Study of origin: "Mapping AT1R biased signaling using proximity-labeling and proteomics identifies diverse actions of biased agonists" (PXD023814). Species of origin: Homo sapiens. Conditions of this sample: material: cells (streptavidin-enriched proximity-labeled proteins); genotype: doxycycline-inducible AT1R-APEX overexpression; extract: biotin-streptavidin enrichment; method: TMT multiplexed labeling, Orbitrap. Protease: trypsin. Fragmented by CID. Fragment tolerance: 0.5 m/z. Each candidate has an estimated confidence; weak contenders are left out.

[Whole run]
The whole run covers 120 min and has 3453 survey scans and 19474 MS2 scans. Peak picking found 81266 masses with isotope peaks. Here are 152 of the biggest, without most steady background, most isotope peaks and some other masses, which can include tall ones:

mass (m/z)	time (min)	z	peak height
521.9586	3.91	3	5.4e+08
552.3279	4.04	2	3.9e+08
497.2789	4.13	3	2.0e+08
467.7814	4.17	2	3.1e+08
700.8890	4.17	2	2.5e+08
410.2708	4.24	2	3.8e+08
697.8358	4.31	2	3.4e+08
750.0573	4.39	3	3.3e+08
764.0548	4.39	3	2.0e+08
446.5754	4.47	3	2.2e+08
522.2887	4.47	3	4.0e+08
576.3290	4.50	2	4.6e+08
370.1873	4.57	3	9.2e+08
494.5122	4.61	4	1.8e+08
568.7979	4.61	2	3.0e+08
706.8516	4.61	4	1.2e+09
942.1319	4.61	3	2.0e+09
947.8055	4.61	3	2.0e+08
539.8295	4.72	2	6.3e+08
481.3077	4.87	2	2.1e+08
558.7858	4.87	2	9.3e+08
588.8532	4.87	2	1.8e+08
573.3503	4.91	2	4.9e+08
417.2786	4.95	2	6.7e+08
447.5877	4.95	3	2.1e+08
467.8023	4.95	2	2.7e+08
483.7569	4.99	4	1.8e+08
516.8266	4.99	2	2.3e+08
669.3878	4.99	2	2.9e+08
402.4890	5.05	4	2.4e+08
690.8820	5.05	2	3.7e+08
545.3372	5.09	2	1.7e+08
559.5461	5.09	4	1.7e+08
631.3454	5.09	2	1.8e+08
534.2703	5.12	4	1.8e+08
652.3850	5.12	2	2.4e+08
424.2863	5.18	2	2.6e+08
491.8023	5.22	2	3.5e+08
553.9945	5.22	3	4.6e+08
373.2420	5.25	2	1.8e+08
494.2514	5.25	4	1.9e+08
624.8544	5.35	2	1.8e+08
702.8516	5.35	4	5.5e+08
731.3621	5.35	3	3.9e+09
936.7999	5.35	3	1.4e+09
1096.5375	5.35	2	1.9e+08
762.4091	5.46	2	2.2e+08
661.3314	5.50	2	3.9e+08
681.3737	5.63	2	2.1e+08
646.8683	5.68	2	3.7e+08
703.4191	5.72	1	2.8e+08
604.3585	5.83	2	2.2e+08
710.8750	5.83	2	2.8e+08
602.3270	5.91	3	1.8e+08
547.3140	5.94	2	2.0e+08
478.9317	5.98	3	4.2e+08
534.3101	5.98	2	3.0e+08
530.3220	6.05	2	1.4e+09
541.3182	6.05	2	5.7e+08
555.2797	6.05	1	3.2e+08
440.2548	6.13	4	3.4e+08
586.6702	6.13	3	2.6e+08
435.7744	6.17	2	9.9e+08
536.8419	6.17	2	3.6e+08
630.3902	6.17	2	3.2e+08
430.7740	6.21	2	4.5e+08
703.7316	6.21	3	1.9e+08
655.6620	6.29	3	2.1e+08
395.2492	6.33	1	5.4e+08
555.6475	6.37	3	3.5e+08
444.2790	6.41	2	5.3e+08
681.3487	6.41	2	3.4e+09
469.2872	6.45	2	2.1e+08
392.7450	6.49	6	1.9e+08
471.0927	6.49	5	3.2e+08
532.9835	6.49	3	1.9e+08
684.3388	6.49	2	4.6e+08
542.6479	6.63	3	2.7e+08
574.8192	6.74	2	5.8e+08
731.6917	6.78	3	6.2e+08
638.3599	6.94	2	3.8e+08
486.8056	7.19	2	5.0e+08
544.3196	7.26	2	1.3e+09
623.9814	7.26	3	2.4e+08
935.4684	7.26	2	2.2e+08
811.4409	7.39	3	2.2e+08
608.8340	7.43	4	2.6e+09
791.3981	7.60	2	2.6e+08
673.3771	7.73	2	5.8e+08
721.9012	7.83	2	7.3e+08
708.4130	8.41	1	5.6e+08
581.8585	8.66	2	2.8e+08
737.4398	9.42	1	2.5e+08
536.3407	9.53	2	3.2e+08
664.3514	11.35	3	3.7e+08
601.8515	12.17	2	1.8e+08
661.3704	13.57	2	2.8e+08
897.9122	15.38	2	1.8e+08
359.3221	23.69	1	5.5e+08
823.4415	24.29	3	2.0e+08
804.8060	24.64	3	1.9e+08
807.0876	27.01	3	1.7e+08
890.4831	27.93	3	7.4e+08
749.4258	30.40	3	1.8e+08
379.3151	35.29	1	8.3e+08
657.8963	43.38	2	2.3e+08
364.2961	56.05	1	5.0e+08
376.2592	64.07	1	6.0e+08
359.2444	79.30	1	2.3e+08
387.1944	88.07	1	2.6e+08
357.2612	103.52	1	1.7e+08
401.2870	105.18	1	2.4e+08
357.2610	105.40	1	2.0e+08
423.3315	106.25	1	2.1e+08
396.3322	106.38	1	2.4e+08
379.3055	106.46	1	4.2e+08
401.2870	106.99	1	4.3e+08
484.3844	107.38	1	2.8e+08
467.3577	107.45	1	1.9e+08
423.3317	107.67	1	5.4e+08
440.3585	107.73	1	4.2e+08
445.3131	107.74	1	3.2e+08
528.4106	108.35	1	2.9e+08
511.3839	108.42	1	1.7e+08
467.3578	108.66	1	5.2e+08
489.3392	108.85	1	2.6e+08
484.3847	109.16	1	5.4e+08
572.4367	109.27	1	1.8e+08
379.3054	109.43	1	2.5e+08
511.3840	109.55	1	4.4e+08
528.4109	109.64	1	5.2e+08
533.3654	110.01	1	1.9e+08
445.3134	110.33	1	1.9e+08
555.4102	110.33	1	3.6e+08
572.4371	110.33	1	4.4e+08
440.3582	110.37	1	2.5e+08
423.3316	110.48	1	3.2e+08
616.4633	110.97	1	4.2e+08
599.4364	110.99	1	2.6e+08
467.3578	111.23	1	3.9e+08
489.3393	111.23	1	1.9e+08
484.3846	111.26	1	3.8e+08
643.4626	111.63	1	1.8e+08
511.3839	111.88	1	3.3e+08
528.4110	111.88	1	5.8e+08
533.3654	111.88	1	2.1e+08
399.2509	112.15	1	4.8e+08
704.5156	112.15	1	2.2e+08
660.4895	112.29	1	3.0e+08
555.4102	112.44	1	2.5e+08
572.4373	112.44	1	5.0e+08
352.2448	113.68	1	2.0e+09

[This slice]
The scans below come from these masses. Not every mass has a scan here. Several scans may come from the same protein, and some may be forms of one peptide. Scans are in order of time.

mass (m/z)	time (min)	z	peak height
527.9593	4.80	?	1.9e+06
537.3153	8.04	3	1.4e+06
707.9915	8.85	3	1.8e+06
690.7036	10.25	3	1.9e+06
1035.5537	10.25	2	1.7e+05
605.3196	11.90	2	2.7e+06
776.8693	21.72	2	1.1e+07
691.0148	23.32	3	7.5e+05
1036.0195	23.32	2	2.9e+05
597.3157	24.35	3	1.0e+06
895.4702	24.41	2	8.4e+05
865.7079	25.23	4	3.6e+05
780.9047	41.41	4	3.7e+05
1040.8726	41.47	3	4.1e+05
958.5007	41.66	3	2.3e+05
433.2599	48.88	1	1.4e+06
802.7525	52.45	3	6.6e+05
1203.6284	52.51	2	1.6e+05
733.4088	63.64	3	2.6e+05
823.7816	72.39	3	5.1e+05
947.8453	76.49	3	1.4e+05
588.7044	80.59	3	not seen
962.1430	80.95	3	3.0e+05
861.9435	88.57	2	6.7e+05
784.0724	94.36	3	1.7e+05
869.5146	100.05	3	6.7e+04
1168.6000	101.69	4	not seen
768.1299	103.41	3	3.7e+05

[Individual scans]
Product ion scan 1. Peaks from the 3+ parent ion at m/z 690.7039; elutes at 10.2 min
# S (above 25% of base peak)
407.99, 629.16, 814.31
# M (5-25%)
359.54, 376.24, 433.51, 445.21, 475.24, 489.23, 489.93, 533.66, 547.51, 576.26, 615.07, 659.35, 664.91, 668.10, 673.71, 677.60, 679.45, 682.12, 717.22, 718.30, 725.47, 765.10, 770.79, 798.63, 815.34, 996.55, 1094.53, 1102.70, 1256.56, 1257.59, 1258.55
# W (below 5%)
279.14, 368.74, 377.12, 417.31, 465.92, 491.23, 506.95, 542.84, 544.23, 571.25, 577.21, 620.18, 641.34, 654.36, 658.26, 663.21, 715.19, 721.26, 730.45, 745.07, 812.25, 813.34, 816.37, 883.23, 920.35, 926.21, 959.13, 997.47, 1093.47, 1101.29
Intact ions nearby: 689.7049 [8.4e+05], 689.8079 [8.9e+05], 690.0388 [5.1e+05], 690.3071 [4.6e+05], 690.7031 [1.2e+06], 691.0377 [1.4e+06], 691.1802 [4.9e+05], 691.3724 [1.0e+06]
Assigned peaks: {"y1": 376.24, "y2": 491.23, "y4": 717.22, "y5": 814.31, "y5(2+)": 407.99, "y11(2+)": 765.10, "y12(2+)": 813.34, "b2": 445.21, "b7(2+)": 465.92, "b8": 1093.47, "b8(2+)": 547.51, "b9": 1256.56, "b9(2+)": 629.16, "b10(2+)": 677.60, "y1 13C": 377.12}
Sequence: [TMT6plex]-SQPPPPPYYPPEDK[TMT6plex]
Confidence: high, 99%
Source protein: WW domain-binding protein 2 (WBP2, Q969T9)

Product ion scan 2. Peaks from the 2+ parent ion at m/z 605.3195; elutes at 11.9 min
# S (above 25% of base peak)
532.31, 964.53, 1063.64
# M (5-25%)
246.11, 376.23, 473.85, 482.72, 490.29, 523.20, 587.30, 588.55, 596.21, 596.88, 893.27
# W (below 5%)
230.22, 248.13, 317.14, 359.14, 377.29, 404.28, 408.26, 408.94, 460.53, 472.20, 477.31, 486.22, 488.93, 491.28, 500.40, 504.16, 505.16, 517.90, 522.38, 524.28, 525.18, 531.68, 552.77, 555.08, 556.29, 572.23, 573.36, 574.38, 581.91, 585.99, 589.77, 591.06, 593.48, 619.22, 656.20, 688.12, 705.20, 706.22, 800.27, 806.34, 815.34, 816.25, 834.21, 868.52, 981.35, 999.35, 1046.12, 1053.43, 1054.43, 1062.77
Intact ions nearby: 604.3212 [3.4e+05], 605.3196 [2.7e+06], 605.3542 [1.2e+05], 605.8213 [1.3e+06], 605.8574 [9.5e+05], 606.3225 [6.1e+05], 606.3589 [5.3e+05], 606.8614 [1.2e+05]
Assigned peaks: {"y2": 246.11, "y3": 317.14, "y4": 404.28, "y5": 505.16, "y6": 619.22, "b3": 591.06, "b4": 705.20, "b5": 806.34, "b6": 893.27, "b7": 964.53, "b8": 1063.64, "y8-18": 815.34, "prec-18(2+)": 596.21}
Sequence: [TMT6plex]-FDVNTSAVQ
Confidence: high, 99%
Source protein: Clathrin heavy chain 1 (CLTC, Q00610)

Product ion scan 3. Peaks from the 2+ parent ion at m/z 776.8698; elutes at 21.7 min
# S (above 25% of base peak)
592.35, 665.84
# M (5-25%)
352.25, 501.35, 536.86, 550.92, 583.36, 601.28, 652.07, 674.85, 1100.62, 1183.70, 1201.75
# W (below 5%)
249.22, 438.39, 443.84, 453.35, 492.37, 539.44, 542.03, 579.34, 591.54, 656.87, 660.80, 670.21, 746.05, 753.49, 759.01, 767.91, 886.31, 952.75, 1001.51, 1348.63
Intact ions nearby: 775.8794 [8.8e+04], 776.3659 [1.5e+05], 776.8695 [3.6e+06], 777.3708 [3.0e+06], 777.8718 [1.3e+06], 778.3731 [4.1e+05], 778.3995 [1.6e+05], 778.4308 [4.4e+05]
Assigned peaks: {"y2": 352.25, "y3": 453.35, "b2": 438.39, "b3": 539.44, "b4": 670.21, "b6": 886.31, "b7": 1001.51, "b7(2+)": 501.35, "b8": 1100.62, "b8(2+)": 550.92, "b9": 1201.75, "b9(2+)": 601.28, "b10": 1348.63, "b10(2+)": 674.85, "b5-18": 753.49, "b9-18": 1183.70, "b9-18(2+)": 592.35, "b10-18(2+)": 665.84, "prec-18(2+)": 767.91}
Sequence: [TMT6plex]-AHTMTDDVTFW
Confidence: high, 99%
Source protein: Clathrin heavy chain 1 (CLTC, Q00610)

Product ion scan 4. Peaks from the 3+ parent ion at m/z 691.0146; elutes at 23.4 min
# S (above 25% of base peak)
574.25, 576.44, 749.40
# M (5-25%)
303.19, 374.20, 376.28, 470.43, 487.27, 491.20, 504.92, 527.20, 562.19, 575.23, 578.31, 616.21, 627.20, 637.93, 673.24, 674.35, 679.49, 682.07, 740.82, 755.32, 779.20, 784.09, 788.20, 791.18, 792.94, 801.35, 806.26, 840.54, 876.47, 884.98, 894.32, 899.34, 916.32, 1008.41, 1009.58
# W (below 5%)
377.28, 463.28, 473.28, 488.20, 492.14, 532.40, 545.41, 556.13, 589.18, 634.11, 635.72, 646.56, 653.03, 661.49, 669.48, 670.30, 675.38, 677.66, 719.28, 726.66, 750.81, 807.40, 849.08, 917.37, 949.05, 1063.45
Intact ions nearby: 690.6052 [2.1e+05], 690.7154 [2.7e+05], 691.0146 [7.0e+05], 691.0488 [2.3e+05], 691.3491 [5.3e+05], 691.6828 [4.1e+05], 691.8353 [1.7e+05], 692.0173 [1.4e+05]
Assigned peaks: {"y2": 303.19, "y3": 374.20, "y4": 487.27, "y5": 574.25, "y7": 801.35, "y8": 916.32, "y9": 1063.45, "y9(2+)": 532.40, "y10(2+)": 589.18, "b3": 545.41, "b4": 616.21, "b5": 779.20, "b6": 894.32, "b7": 1008.41, "b8(2+)": 578.31, "b9(2+)": 635.72, "b11(2+)": 749.40, "b12(2+)": 792.94, "b14(2+)": 884.98, "b15(2+)": 949.05, "y11-18(2+)": 637.93, "b3-18": 527.20, "b13-18(2+)": 840.54, "y4 13C": 488.20, "y5 13C": 575.23, "y8 13C": 917.37, "b7 13C": 1009.58}
Sequence: [TMT6plex]-SIDAYDNFDNISLAQR
Confidence: high, 99%
Source protein: Clathrin heavy chain 1 (CLTC, Q00610)

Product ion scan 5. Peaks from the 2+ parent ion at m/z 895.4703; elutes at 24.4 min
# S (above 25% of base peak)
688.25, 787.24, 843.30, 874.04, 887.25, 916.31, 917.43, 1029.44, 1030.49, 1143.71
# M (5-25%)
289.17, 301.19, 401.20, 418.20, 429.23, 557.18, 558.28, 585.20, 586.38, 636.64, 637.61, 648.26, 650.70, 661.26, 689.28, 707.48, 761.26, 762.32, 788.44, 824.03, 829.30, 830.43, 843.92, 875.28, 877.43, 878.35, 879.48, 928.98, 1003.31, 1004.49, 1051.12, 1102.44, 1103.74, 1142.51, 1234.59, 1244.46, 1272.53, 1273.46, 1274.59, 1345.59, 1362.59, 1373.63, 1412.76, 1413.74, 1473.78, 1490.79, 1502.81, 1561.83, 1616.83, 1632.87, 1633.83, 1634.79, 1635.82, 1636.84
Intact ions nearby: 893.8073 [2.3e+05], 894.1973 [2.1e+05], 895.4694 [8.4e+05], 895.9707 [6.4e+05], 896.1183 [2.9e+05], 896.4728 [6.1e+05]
Assigned peaks: {"y2": 289.17, "y3": 418.20, "y5": 648.26, "y6": 761.26, "y8": 1003.31, "y9": 1102.44, "b1": 301.19, "b2": 429.23, "b3": 557.18, "b4": 688.25, "b5": 787.24, "b6": 916.31, "b7": 1029.44, "b8": 1142.51, "a2": 401.20, "prec-17(2+)": 887.25, "b3 13C": 558.28}
Sequence: [TMT6plex]-AQQMVEILTEENR
Confidence: high, 99%
Source protein: Angiomotin-like protein 1 (AMOTL1, Q8IY63)

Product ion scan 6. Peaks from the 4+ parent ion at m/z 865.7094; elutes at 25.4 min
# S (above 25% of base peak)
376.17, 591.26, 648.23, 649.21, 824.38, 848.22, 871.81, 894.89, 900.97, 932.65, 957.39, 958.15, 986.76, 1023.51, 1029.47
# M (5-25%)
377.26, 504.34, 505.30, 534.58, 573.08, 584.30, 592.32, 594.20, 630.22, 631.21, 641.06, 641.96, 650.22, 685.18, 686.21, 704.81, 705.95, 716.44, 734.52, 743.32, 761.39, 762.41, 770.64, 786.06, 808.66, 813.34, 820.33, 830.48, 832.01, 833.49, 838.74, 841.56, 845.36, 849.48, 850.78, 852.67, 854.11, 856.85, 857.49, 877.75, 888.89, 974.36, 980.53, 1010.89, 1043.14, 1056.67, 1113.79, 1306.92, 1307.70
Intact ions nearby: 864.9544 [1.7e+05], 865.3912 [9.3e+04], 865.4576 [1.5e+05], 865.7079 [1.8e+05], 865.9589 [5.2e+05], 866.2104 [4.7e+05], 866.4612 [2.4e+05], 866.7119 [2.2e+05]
Assigned peaks: {"y1": 376.17, "y2": 504.34, "y3": 591.26, "y4": 648.23, "y5": 761.39, "y12(2+)": 854.11, "b8(2+)": 584.30, "b10(2+)": 705.95, "b12(2+)": 820.33, "b15(2+)": 1113.79, "b17(3+)": 824.38, "b19(2+)": 1306.92, "b22(3+)": 957.39, "y5-18": 743.32, "y6 or b18(3+)": 848.22, "y1 13C": 377.26, "y2 13C": 505.30, "y3 13C": 592.32, "y4 13C": 649.21, "y5 13C": 762.41}
Sequence: [TMT6plex]-LPVHVYEVDEEVDK[TMT6plex]DEDAASLGSQK[TMT6plex]
Confidence: high, 99%
Source protein: Dedicator of cytokinesis protein 9 (DOCK9, Q9BZ29)

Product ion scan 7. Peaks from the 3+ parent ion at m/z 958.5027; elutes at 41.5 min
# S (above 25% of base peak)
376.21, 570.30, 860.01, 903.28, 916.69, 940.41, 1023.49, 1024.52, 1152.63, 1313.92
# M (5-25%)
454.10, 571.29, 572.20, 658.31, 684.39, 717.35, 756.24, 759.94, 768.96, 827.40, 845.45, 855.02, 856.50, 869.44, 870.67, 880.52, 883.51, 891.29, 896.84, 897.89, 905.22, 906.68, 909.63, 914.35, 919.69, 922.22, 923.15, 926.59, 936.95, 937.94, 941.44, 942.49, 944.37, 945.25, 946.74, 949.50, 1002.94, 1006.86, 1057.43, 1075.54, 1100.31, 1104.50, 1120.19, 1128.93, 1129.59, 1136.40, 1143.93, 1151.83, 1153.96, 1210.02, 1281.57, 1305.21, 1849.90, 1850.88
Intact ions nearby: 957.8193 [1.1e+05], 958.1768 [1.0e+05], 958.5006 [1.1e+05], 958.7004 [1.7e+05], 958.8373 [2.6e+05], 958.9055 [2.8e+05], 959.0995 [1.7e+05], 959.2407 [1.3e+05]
Assigned peaks: {"y1": 376.21, "y3": 570.30, "y6": 926.59, "y7": 1023.49, "y8": 1136.40, "b4": 717.35, "b11(2+)": 768.96, "b14": 1849.90, "b18(2+)": 1151.83, "b11-18(2+)": 759.94, "b13-18(2+)": 860.01, "b14-18(2+)": 916.69, "y3 13C": 571.29, "y7 13C": 1024.52, "b14 13C": 1850.88}
Sequence: [TMT6plex]-C[Carbamidomethyl]VDLSC[Carbamidomethyl]NELSEVTLPENLPPK[TMT6plex] as its M+1 isotope
Confidence: medium, 80%
Next best: [TMT6plex]-C[Carbamidomethyl]VDLSC[Carbamidomethyl]N[Deamidated]ELSEVTLPENLPPK[TMT6plex] - very low, 10%
Either deamidation, or the instrument picked a heavier isotope.
Source protein: PH domain leucine-rich repeat-containing protein phosphatase 1 (PHLPP1, O60346)

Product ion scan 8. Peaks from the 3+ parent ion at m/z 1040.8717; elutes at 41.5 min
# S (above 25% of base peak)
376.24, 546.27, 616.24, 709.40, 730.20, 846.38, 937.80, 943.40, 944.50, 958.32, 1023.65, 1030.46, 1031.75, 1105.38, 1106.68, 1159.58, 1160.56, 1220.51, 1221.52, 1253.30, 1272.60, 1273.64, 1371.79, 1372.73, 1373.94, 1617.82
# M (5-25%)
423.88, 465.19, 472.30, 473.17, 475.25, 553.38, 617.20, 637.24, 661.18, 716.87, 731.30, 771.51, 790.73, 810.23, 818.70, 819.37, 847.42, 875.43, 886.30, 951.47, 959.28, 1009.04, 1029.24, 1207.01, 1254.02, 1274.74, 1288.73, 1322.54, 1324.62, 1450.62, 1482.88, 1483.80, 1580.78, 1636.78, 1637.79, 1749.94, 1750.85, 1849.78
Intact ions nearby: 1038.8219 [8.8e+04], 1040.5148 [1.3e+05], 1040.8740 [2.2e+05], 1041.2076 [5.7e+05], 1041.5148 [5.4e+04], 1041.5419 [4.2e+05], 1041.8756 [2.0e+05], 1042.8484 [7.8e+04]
Assigned peaks: {"y1": 376.24, "y2": 475.25, "y3": 546.27, "y4": 709.40, "y5": 846.38, "y5(2+)": 423.88, "y6": 943.40, "y6(2+)": 472.30, "y7": 1030.46, "y8": 1159.58, "y9": 1272.60, "y10": 1371.79, "y12(2+)": 771.51, "y15(2+)": 951.47, "y20(2+)": 1253.30, "b4": 616.24, "b5": 730.20, "b7": 958.32, "b8": 1105.38, "b8(2+)": 553.38, "b9": 1220.51, "b11": 1450.62, "b12(2+)": 790.73, "b13": 1636.78, "b13(2+)": 818.70, "b14": 1749.94, "b14(2+)": 875.43, "b20(2+)": 1207.01, "b4 13C": 617.20, "b5 13C": 731.30, "y5 13C": 847.42, "y6 13C": 944.50, "y8 13C": 1160.56, "b9 13C": 1221.52, "b13 13C": 1637.79, "b14 13C": 1750.85}
Sequence: [TMT6plex]-TGIDNPMFDTEEGIVLESPHYAVK[TMT6plex]
Confidence: high, 99%
Source protein: Protein PALS1 (PALS1, Q8N3R9)

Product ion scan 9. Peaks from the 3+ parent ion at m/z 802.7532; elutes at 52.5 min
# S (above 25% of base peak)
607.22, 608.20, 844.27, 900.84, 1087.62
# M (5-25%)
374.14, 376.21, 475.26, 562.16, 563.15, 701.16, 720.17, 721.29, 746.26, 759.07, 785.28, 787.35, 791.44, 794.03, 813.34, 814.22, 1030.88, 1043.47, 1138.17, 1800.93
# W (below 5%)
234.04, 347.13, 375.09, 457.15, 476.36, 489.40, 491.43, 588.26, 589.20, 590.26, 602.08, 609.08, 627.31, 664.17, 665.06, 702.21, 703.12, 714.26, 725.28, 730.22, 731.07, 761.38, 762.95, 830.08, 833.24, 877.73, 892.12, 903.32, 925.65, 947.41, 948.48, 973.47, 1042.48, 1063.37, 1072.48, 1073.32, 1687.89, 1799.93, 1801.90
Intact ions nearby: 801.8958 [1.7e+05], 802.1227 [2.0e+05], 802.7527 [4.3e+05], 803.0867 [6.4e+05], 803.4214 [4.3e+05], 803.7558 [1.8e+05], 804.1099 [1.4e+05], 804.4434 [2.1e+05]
Assigned peaks: {"y2": 234.04, "y3": 347.13, "y5": 607.22, "y6": 720.17, "y7": 833.24, "y8": 947.41, "b4": 627.31, "b5": 714.26, "b6": 813.34, "b7": 973.47, "b8": 1072.48, "b11(2+)": 730.22, "b12(2+)": 787.35, "b13(2+)": 844.27, "b14": 1799.93, "b14(2+)": 900.84, "b16(2+)": 1030.88, "y5-18": 589.20, "y5 13C": 608.20, "b8 13C": 1073.32}
Sequence: [TMT6plex]-GQVLSVC[Carbamidomethyl]VEEENIIPYITN
Confidence: high, 99%
Source protein: Clathrin heavy chain 1 (CLTC, Q00610)

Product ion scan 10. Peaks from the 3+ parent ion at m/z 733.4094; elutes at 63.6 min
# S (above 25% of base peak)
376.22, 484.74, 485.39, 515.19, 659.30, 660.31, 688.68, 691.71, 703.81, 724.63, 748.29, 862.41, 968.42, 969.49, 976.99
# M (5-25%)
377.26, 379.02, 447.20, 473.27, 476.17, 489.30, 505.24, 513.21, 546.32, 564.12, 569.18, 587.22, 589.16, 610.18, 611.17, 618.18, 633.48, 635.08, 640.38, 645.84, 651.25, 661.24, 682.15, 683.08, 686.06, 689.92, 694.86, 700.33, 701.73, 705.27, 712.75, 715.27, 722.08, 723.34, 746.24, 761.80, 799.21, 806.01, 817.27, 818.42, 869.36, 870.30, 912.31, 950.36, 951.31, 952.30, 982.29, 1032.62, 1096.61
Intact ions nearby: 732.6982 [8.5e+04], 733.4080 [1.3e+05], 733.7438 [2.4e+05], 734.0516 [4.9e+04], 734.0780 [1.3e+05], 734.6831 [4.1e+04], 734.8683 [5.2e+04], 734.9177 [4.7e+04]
Assigned peaks: {"y4": 476.17, "y5": 589.16, "y7": 817.27, "b4": 546.32, "b5": 659.30, "b7": 869.36, "b8": 968.42, "b8(2+)": 484.74, "b9(2+)": 513.21, "b11(2+)": 635.08, "b12(2+)": 691.71, "b13(2+)": 748.29, "b15(2+)": 862.41, "b5 13C": 660.31, "b7 13C": 870.30}
Sequence: [TMT6plex]-SGATIPLVGQDIIDLQTEV
Confidence: fairly high, 90%
Source protein: Adhesion G protein-coupled receptor B1 (ADGRB1, O14514)

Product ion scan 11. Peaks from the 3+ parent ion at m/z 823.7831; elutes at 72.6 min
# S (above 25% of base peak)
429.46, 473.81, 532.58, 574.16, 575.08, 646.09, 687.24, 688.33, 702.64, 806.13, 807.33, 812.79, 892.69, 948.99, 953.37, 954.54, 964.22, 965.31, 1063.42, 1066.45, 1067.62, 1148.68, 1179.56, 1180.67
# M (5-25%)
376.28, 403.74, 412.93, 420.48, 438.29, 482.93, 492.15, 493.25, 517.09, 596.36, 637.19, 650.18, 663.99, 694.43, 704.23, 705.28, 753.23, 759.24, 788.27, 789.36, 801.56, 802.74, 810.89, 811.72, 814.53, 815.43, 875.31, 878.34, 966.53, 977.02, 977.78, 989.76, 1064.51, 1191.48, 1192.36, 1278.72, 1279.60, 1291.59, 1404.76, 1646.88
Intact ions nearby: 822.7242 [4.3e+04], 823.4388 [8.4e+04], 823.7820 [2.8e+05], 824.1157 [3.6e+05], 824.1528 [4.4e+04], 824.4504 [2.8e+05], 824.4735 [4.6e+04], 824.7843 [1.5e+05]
Assigned peaks: {"y4": 517.09, "y5": 574.16, "y6": 687.24, "y8": 953.37, "y9": 1066.45, "y10": 1179.56, "y11": 1278.72, "y12(2+)": 704.23, "y13(2+)": 753.23, "y18(2+)": 989.76, "b2": 492.15, "b4": 705.28, "b8": 1063.42, "b9": 1191.48, "b9(2+)": 596.36, "b10(2+)": 646.09, "b11(2+)": 702.64, "b12(2+)": 759.24, "b15(2+)": 948.99, "b16(2+)": 977.02, "b5-18": 788.27, "b6-18": 875.31, "b13-18(2+)": 814.53, "b5(2+) or y7-18(2+)": 403.74, "y14(2+) or b5-17": 789.36, "y5 13C": 575.08, "y6 13C": 688.33, "b8 13C": 1064.51, "b9 13C": 1192.36}
Sequence: [TMT6plex]-FDVNTSAVQVLIEHIGNLDR
Confidence: high, 99%
Source protein: Clathrin heavy chain 1 (CLTC, Q00610)

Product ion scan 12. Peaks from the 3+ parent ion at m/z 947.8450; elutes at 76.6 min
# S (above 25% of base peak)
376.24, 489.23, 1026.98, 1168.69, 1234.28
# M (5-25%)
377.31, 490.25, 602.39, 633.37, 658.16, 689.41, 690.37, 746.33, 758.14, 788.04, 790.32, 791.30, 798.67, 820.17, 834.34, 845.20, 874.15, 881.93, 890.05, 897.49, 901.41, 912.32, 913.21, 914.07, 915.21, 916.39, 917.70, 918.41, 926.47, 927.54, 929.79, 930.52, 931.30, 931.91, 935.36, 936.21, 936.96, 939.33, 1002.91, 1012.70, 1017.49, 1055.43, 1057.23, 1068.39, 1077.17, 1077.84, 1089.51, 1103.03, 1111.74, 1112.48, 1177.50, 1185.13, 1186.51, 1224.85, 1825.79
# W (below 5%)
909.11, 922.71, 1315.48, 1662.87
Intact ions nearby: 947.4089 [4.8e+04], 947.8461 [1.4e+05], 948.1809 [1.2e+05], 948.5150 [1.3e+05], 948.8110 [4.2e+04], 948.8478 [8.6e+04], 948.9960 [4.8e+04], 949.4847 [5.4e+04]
Assigned peaks: {"y1": 376.24, "y2": 489.23, "y3": 602.39, "y4": 689.41, "y5": 790.32, "y7": 1017.49, "b12(2+)": 758.14, "b14(2+)": 913.21, "b16(2+)": 1026.98, "b17(2+)": 1077.17, "b18-18(2+)": 1111.74, "y1 13C": 377.31, "y2 13C": 490.25, "y4 13C": 690.37, "y5 13C": 791.30}
Sequence: [TMT6plex]-DLAEEGVLEEAEFYNITSLIK[TMT6plex]
Confidence: fairly high, 90%
Source protein: BTB/POZ domain-containing protein KCTD5 (KCTD5, Q9NXV2)

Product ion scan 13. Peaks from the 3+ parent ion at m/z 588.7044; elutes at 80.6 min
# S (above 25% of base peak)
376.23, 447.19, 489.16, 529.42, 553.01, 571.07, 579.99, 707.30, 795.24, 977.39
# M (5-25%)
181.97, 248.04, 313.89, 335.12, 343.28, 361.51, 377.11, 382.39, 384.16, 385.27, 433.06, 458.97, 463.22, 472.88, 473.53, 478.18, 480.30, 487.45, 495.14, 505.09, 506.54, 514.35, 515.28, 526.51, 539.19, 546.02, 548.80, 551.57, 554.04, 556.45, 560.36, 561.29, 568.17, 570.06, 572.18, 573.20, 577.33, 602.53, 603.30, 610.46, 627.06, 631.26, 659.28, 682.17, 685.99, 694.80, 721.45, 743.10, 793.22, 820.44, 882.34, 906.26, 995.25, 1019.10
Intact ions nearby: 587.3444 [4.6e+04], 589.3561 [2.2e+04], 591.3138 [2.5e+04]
Assigned peaks: {"y1": 376.23, "y2": 447.19, "y3": 560.36, "y4": 707.30, "y5": 820.44, "b1": 343.28, "b6(2+)": 472.88, "b7(2+)": 529.42, "b8(2+)": 603.30, "b9(2+)": 659.28, "b10(2+)": 694.80, "b10-18(2+)": 685.99, "y1 13C": 377.11}
Sequence: [TMT6plex]-LFHFLGIFLAK[TMT6plex]
Confidence: high, 99%
Source protein: E3 ubiquitin-protein ligase HECTD1 (HECTD1, Q9ULT8)

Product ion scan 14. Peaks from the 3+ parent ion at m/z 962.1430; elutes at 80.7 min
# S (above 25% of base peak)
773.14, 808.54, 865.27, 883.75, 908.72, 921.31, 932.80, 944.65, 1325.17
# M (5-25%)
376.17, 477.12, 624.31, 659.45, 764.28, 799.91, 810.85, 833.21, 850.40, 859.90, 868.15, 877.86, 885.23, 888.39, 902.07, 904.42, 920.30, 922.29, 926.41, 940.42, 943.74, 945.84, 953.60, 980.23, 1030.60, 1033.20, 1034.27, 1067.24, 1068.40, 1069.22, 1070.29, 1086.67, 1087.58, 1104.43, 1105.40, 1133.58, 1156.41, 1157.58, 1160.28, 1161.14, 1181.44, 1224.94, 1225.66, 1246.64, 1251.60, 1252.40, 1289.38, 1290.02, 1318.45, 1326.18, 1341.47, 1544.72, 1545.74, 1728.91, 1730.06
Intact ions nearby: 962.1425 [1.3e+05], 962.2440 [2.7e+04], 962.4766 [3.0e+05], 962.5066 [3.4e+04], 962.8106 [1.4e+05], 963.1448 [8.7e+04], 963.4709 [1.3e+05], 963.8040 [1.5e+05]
Assigned peaks: {"y10": 1156.41, "b5": 850.40, "b6": 921.31, "b8": 1133.58, "b9": 1246.64, "b10(2+)": 659.45, "b12": 1544.72, "b12(2+)": 773.14, "b13(2+)": 808.54, "b14": 1728.91, "b14(2+)": 865.27, "b15(2+)": 908.72, "b18(2+)": 1086.67, "b19(2+)": 1160.28, "b20(2+)": 1224.94, "b21(2+)": 1289.38, "y11-18": 1251.60, "b6-17": 904.42, "b6 13C": 922.29}
Sequence: [TMT6plex]-LDNYDAPDIANIAISNELFEEAFA
Confidence: fairly high, 90%
Source protein: Clathrin heavy chain 1 (CLTC, Q00610)

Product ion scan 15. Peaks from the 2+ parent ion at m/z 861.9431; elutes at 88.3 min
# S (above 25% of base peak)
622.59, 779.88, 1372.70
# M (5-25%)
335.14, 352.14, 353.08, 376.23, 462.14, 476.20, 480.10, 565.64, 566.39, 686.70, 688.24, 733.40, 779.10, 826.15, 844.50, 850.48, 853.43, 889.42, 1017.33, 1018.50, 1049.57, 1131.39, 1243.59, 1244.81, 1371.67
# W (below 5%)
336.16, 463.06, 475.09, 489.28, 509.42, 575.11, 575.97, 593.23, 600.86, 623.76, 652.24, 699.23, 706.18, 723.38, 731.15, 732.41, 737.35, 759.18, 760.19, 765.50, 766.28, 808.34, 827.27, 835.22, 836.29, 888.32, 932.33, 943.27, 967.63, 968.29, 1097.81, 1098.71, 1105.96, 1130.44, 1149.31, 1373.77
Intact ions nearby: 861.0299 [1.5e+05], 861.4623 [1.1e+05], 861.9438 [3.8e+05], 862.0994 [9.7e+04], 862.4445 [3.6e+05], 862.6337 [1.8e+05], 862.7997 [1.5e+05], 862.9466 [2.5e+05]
Assigned peaks: {"y2": 352.14, "y3": 480.10, "y4": 593.23, "y5": 706.18, "b3": 575.11, "b5": 759.18, "b6": 888.32, "b9": 1243.59, "b10": 1371.67, "y3-18": 462.14, "y8-17": 1018.50}
Sequence: [TMT6plex]-DTELAEELLQWF
Confidence: fairly high, 90%
Source protein: Clathrin heavy chain 1 (CLTC, Q00610)

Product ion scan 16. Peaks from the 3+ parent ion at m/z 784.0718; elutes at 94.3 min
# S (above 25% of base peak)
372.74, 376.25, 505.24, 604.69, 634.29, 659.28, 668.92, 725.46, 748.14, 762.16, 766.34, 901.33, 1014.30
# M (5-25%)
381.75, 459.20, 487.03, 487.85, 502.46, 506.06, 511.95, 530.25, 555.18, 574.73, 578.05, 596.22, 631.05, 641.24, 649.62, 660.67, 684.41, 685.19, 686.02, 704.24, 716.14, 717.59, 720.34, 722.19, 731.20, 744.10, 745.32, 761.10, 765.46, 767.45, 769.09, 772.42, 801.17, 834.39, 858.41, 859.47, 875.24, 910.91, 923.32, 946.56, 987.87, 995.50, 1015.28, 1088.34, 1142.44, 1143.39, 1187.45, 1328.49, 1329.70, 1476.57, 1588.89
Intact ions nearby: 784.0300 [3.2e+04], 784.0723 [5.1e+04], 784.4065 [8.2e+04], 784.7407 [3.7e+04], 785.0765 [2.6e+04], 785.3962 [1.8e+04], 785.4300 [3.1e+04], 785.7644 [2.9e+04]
Assigned peaks: {"y1": 376.25, "y2": 505.24, "y3": 634.29, "y4": 762.16, "y4(2+)": 381.75, "y5": 875.24, "y7(2+)": 604.69, "y8(2+)": 668.92, "y9(2+)": 725.46, "y12(2+)": 910.91, "y13(2+)": 946.56, "b4": 459.20, "b5": 530.25, "b6": 659.28, "b8": 901.33, "b9": 1014.30, "b10": 1142.44, "b11": 1328.49, "b13": 1588.89, "b15(2+)": 923.32, "b16(2+)": 987.87, "y5-17": 858.41, "b6-18": 641.24, "y6(2+) or b5-18": 511.95, "y2 13C": 506.06, "b9 13C": 1015.28, "b10 13C": 1143.39}
Sequence: DTELAEELLQWFLQEEK[TMT6plex]
Confidence: high, 99%
Source protein: Clathrin heavy chain 1 (CLTC, Q00610)

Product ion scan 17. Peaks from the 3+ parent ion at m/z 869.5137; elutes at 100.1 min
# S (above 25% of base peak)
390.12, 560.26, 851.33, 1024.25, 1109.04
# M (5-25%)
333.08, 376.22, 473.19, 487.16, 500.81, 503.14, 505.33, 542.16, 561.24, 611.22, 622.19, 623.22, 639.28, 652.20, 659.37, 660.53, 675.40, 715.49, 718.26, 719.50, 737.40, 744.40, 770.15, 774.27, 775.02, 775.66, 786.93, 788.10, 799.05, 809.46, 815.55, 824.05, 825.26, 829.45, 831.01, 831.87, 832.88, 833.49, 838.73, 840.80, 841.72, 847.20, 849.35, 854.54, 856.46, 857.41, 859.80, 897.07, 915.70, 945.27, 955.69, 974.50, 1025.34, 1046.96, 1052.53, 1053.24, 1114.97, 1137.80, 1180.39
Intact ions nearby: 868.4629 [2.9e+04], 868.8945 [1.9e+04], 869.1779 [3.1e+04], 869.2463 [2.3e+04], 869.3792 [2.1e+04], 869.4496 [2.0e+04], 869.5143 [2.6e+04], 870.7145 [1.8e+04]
Assigned peaks: {"y3": 333.08, "y4": 390.12, "y5": 503.14, "y6": 560.26, "y7": 659.37, "b12(2+)": 775.02, "b13(2+)": 831.87, "b19(2+)": 1109.04, "y9-17": 856.46, "y6 13C": 561.24, "y7 13C": 660.53}
Sequence: [TMT6plex]-THLQVIISVSQLIADVVGIGGTR as its M+1 isotope
Confidence: fairly high, 90%
Next best: [TMT6plex]-THLQ[Deamidated]VIISVSQLIADVVGIGGTR - very low, 5%
Either deamidation, or the instrument picked a heavier isotope.
Source protein: Dedicator of cytokinesis protein 9 (DOCK9, Q9BZ29)

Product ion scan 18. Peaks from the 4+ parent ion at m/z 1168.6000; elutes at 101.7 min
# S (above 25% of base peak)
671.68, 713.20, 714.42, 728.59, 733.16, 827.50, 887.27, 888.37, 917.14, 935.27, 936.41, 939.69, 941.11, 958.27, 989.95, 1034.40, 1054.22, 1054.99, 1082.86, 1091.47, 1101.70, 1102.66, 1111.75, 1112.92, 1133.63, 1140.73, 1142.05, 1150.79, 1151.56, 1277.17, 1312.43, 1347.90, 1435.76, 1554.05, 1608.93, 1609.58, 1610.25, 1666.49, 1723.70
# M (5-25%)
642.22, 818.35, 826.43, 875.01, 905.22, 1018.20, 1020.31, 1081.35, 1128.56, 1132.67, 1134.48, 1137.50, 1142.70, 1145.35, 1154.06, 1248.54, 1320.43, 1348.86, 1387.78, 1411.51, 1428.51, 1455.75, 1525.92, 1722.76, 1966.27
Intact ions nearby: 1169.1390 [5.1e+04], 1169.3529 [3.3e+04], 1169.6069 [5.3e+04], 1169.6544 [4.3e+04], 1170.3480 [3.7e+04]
Assigned peaks: {"y5": 642.22, "y6": 713.20, "y7": 826.43, "y8": 939.69, "y10": 1133.63, "y11": 1248.54, "y15": 1722.76, "y29(2+)": 1608.93, "b4": 733.16, "b6": 935.27, "b7": 1034.40, "b8": 1091.47, "b10(2+)": 671.68, "b11": 1455.75, "b11(2+)": 728.59, "b13(2+)": 827.50, "b16(2+)": 989.95, "b17(2+)": 1054.99, "b24(2+)": 1411.51, "b34(3+)": 1320.43, "y25-18(2+)": 1387.78, "b6 13C": 936.41, "y10 13C": 1134.48}
Sequence: [TMT6plex]-EVC[Carbamidomethyl]DSDVGHNLPTILVEITATVLDQEDDDDGHLLALQIIR
Confidence: fairly high, 90%
Source protein: E3 ubiquitin-protein ligase HECTD1 (HECTD1, Q9ULT8)

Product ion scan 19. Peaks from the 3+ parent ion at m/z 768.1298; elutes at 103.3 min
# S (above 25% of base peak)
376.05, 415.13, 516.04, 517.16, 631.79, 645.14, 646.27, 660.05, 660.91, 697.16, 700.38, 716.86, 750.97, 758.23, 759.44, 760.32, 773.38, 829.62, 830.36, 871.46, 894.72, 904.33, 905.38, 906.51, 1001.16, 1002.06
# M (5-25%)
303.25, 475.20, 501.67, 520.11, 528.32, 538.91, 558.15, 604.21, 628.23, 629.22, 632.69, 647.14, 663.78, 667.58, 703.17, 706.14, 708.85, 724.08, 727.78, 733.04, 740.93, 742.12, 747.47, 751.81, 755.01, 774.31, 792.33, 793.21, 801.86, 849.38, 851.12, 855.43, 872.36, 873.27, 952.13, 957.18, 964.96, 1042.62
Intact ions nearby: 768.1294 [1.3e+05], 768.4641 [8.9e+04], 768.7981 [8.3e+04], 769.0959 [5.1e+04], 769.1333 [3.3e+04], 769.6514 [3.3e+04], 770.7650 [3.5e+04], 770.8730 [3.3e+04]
Assigned peaks: {"y4": 516.04, "y5": 645.14, "y6": 758.23, "y7": 871.46, "y12(2+)": 700.38, "y15(2+)": 894.72, "b4": 628.23, "b6": 904.33, "b9(2+)": 631.79, "b10(2+)": 660.05, "b11(2+)": 716.86, "b13(2+)": 829.62, "b12(2+) or b5-18": 773.38, "y5 13C": 646.27}
Sequence: [TMT6plex]-IATLYLPLFGLLIENVQR
Confidence: high, 99%
Source protein: Dedicator of cytokinesis protein 9 (DOCK9, Q9BZ29)

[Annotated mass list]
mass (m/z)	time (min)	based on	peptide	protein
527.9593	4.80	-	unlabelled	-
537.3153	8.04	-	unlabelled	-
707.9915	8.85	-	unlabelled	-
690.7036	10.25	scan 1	[TMT6plex]-SQPPPPPYYPPEDK[TMT6plex]	WBP2
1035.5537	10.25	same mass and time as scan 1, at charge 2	[TMT6plex]-SQPPPPPYYPPEDK[TMT6plex]	WBP2
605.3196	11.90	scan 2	[TMT6plex]-FDVNTSAVQ	CLTC
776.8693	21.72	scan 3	[TMT6plex]-AHTMTDDVTFW	CLTC
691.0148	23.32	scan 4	[TMT6plex]-SIDAYDNFDNISLAQR	CLTC
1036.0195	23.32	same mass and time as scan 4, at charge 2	[TMT6plex]-SIDAYDNFDNISLAQR	CLTC
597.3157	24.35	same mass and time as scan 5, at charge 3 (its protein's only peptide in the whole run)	[TMT6plex]-AQQMVEILTEENR	AMOTL1 (rests on one peptide)
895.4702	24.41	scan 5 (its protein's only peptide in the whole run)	[TMT6plex]-AQQMVEILTEENR	AMOTL1 (rests on one peptide)
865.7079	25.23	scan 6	[TMT6plex]-LPVHVYEVDEEVDK[TMT6plex]DEDAASLGSQK[TMT6plex]	DOCK9
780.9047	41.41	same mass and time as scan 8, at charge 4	[TMT6plex]-TGIDNPMFDTEEGIVLESPHYAVK[TMT6plex]	PALS1
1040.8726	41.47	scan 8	[TMT6plex]-TGIDNPMFDTEEGIVLESPHYAVK[TMT6plex]	PALS1
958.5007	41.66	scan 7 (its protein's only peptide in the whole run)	[TMT6plex]-C[Carbamidomethyl]VDLSC[Carbamidomethyl]NELSEVTLPENLPPK[TMT6plex] as its M+1 isotope (uncertain)	PHLPP1 (rests on one peptide)
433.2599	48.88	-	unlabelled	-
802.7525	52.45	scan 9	[TMT6plex]-GQVLSVC[Carbamidomethyl]VEEENIIPYITN	CLTC
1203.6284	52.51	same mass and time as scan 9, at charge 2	[TMT6plex]-GQVLSVC[Carbamidomethyl]VEEENIIPYITN	CLTC
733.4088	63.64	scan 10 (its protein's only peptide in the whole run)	[TMT6plex]-SGATIPLVGQDIIDLQTEV	ADGRB1 (rests on one peptide)
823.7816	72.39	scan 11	[TMT6plex]-FDVNTSAVQVLIEHIGNLDR	CLTC
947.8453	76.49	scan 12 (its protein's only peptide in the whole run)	[TMT6plex]-DLAEEGVLEEAEFYNITSLIK[TMT6plex]	KCTD5 (rests on one peptide)
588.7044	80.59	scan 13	[TMT6plex]-LFHFLGIFLAK[TMT6plex]	HECTD1
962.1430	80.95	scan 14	[TMT6plex]-LDNYDAPDIANIAISNELFEEAFA	CLTC
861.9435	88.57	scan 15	[TMT6plex]-DTELAEELLQWF	CLTC
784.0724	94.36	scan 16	DTELAEELLQWFLQEEK[TMT6plex]	CLTC
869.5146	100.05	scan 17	[TMT6plex]-THLQVIISVSQLIADVVGIGGTR as its M+1 isotope	DOCK9
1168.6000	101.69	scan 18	[TMT6plex]-EVC[Carbamidomethyl]DSDVGHNLPTILVEITATVLDQEDDDDGHLLALQIIR	HECTD1
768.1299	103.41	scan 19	[TMT6plex]-IATLYLPLFGLLIENVQR	DOCK9

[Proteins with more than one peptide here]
- Scans 2, 3, 4, 9, 11, 14, 15 and 16: 8 peptides of Clathrin heavy chain 1 (CLTC, Q00610). These scans cover residues 101-111, 322-340, 1047-1070, 1075-1094, 1483-1498 and 1546-1562 of its 1675 residues.
- Scans 6, 17 and 19: 3 peptides of Dedicator of cytokinesis protein 9 (DOCK9, Q9BZ29). These scans cover residues 148-172, 1162-1179 and 1520-1542 of its 2069 residues.
- Scans 13 and 18: 2 peptides of E3 ubiquitin-protein ligase HECTD1 (HECTD1, Q9ULT8). These scans cover residues 562-601 and 2244-2254 of its 2610 residues.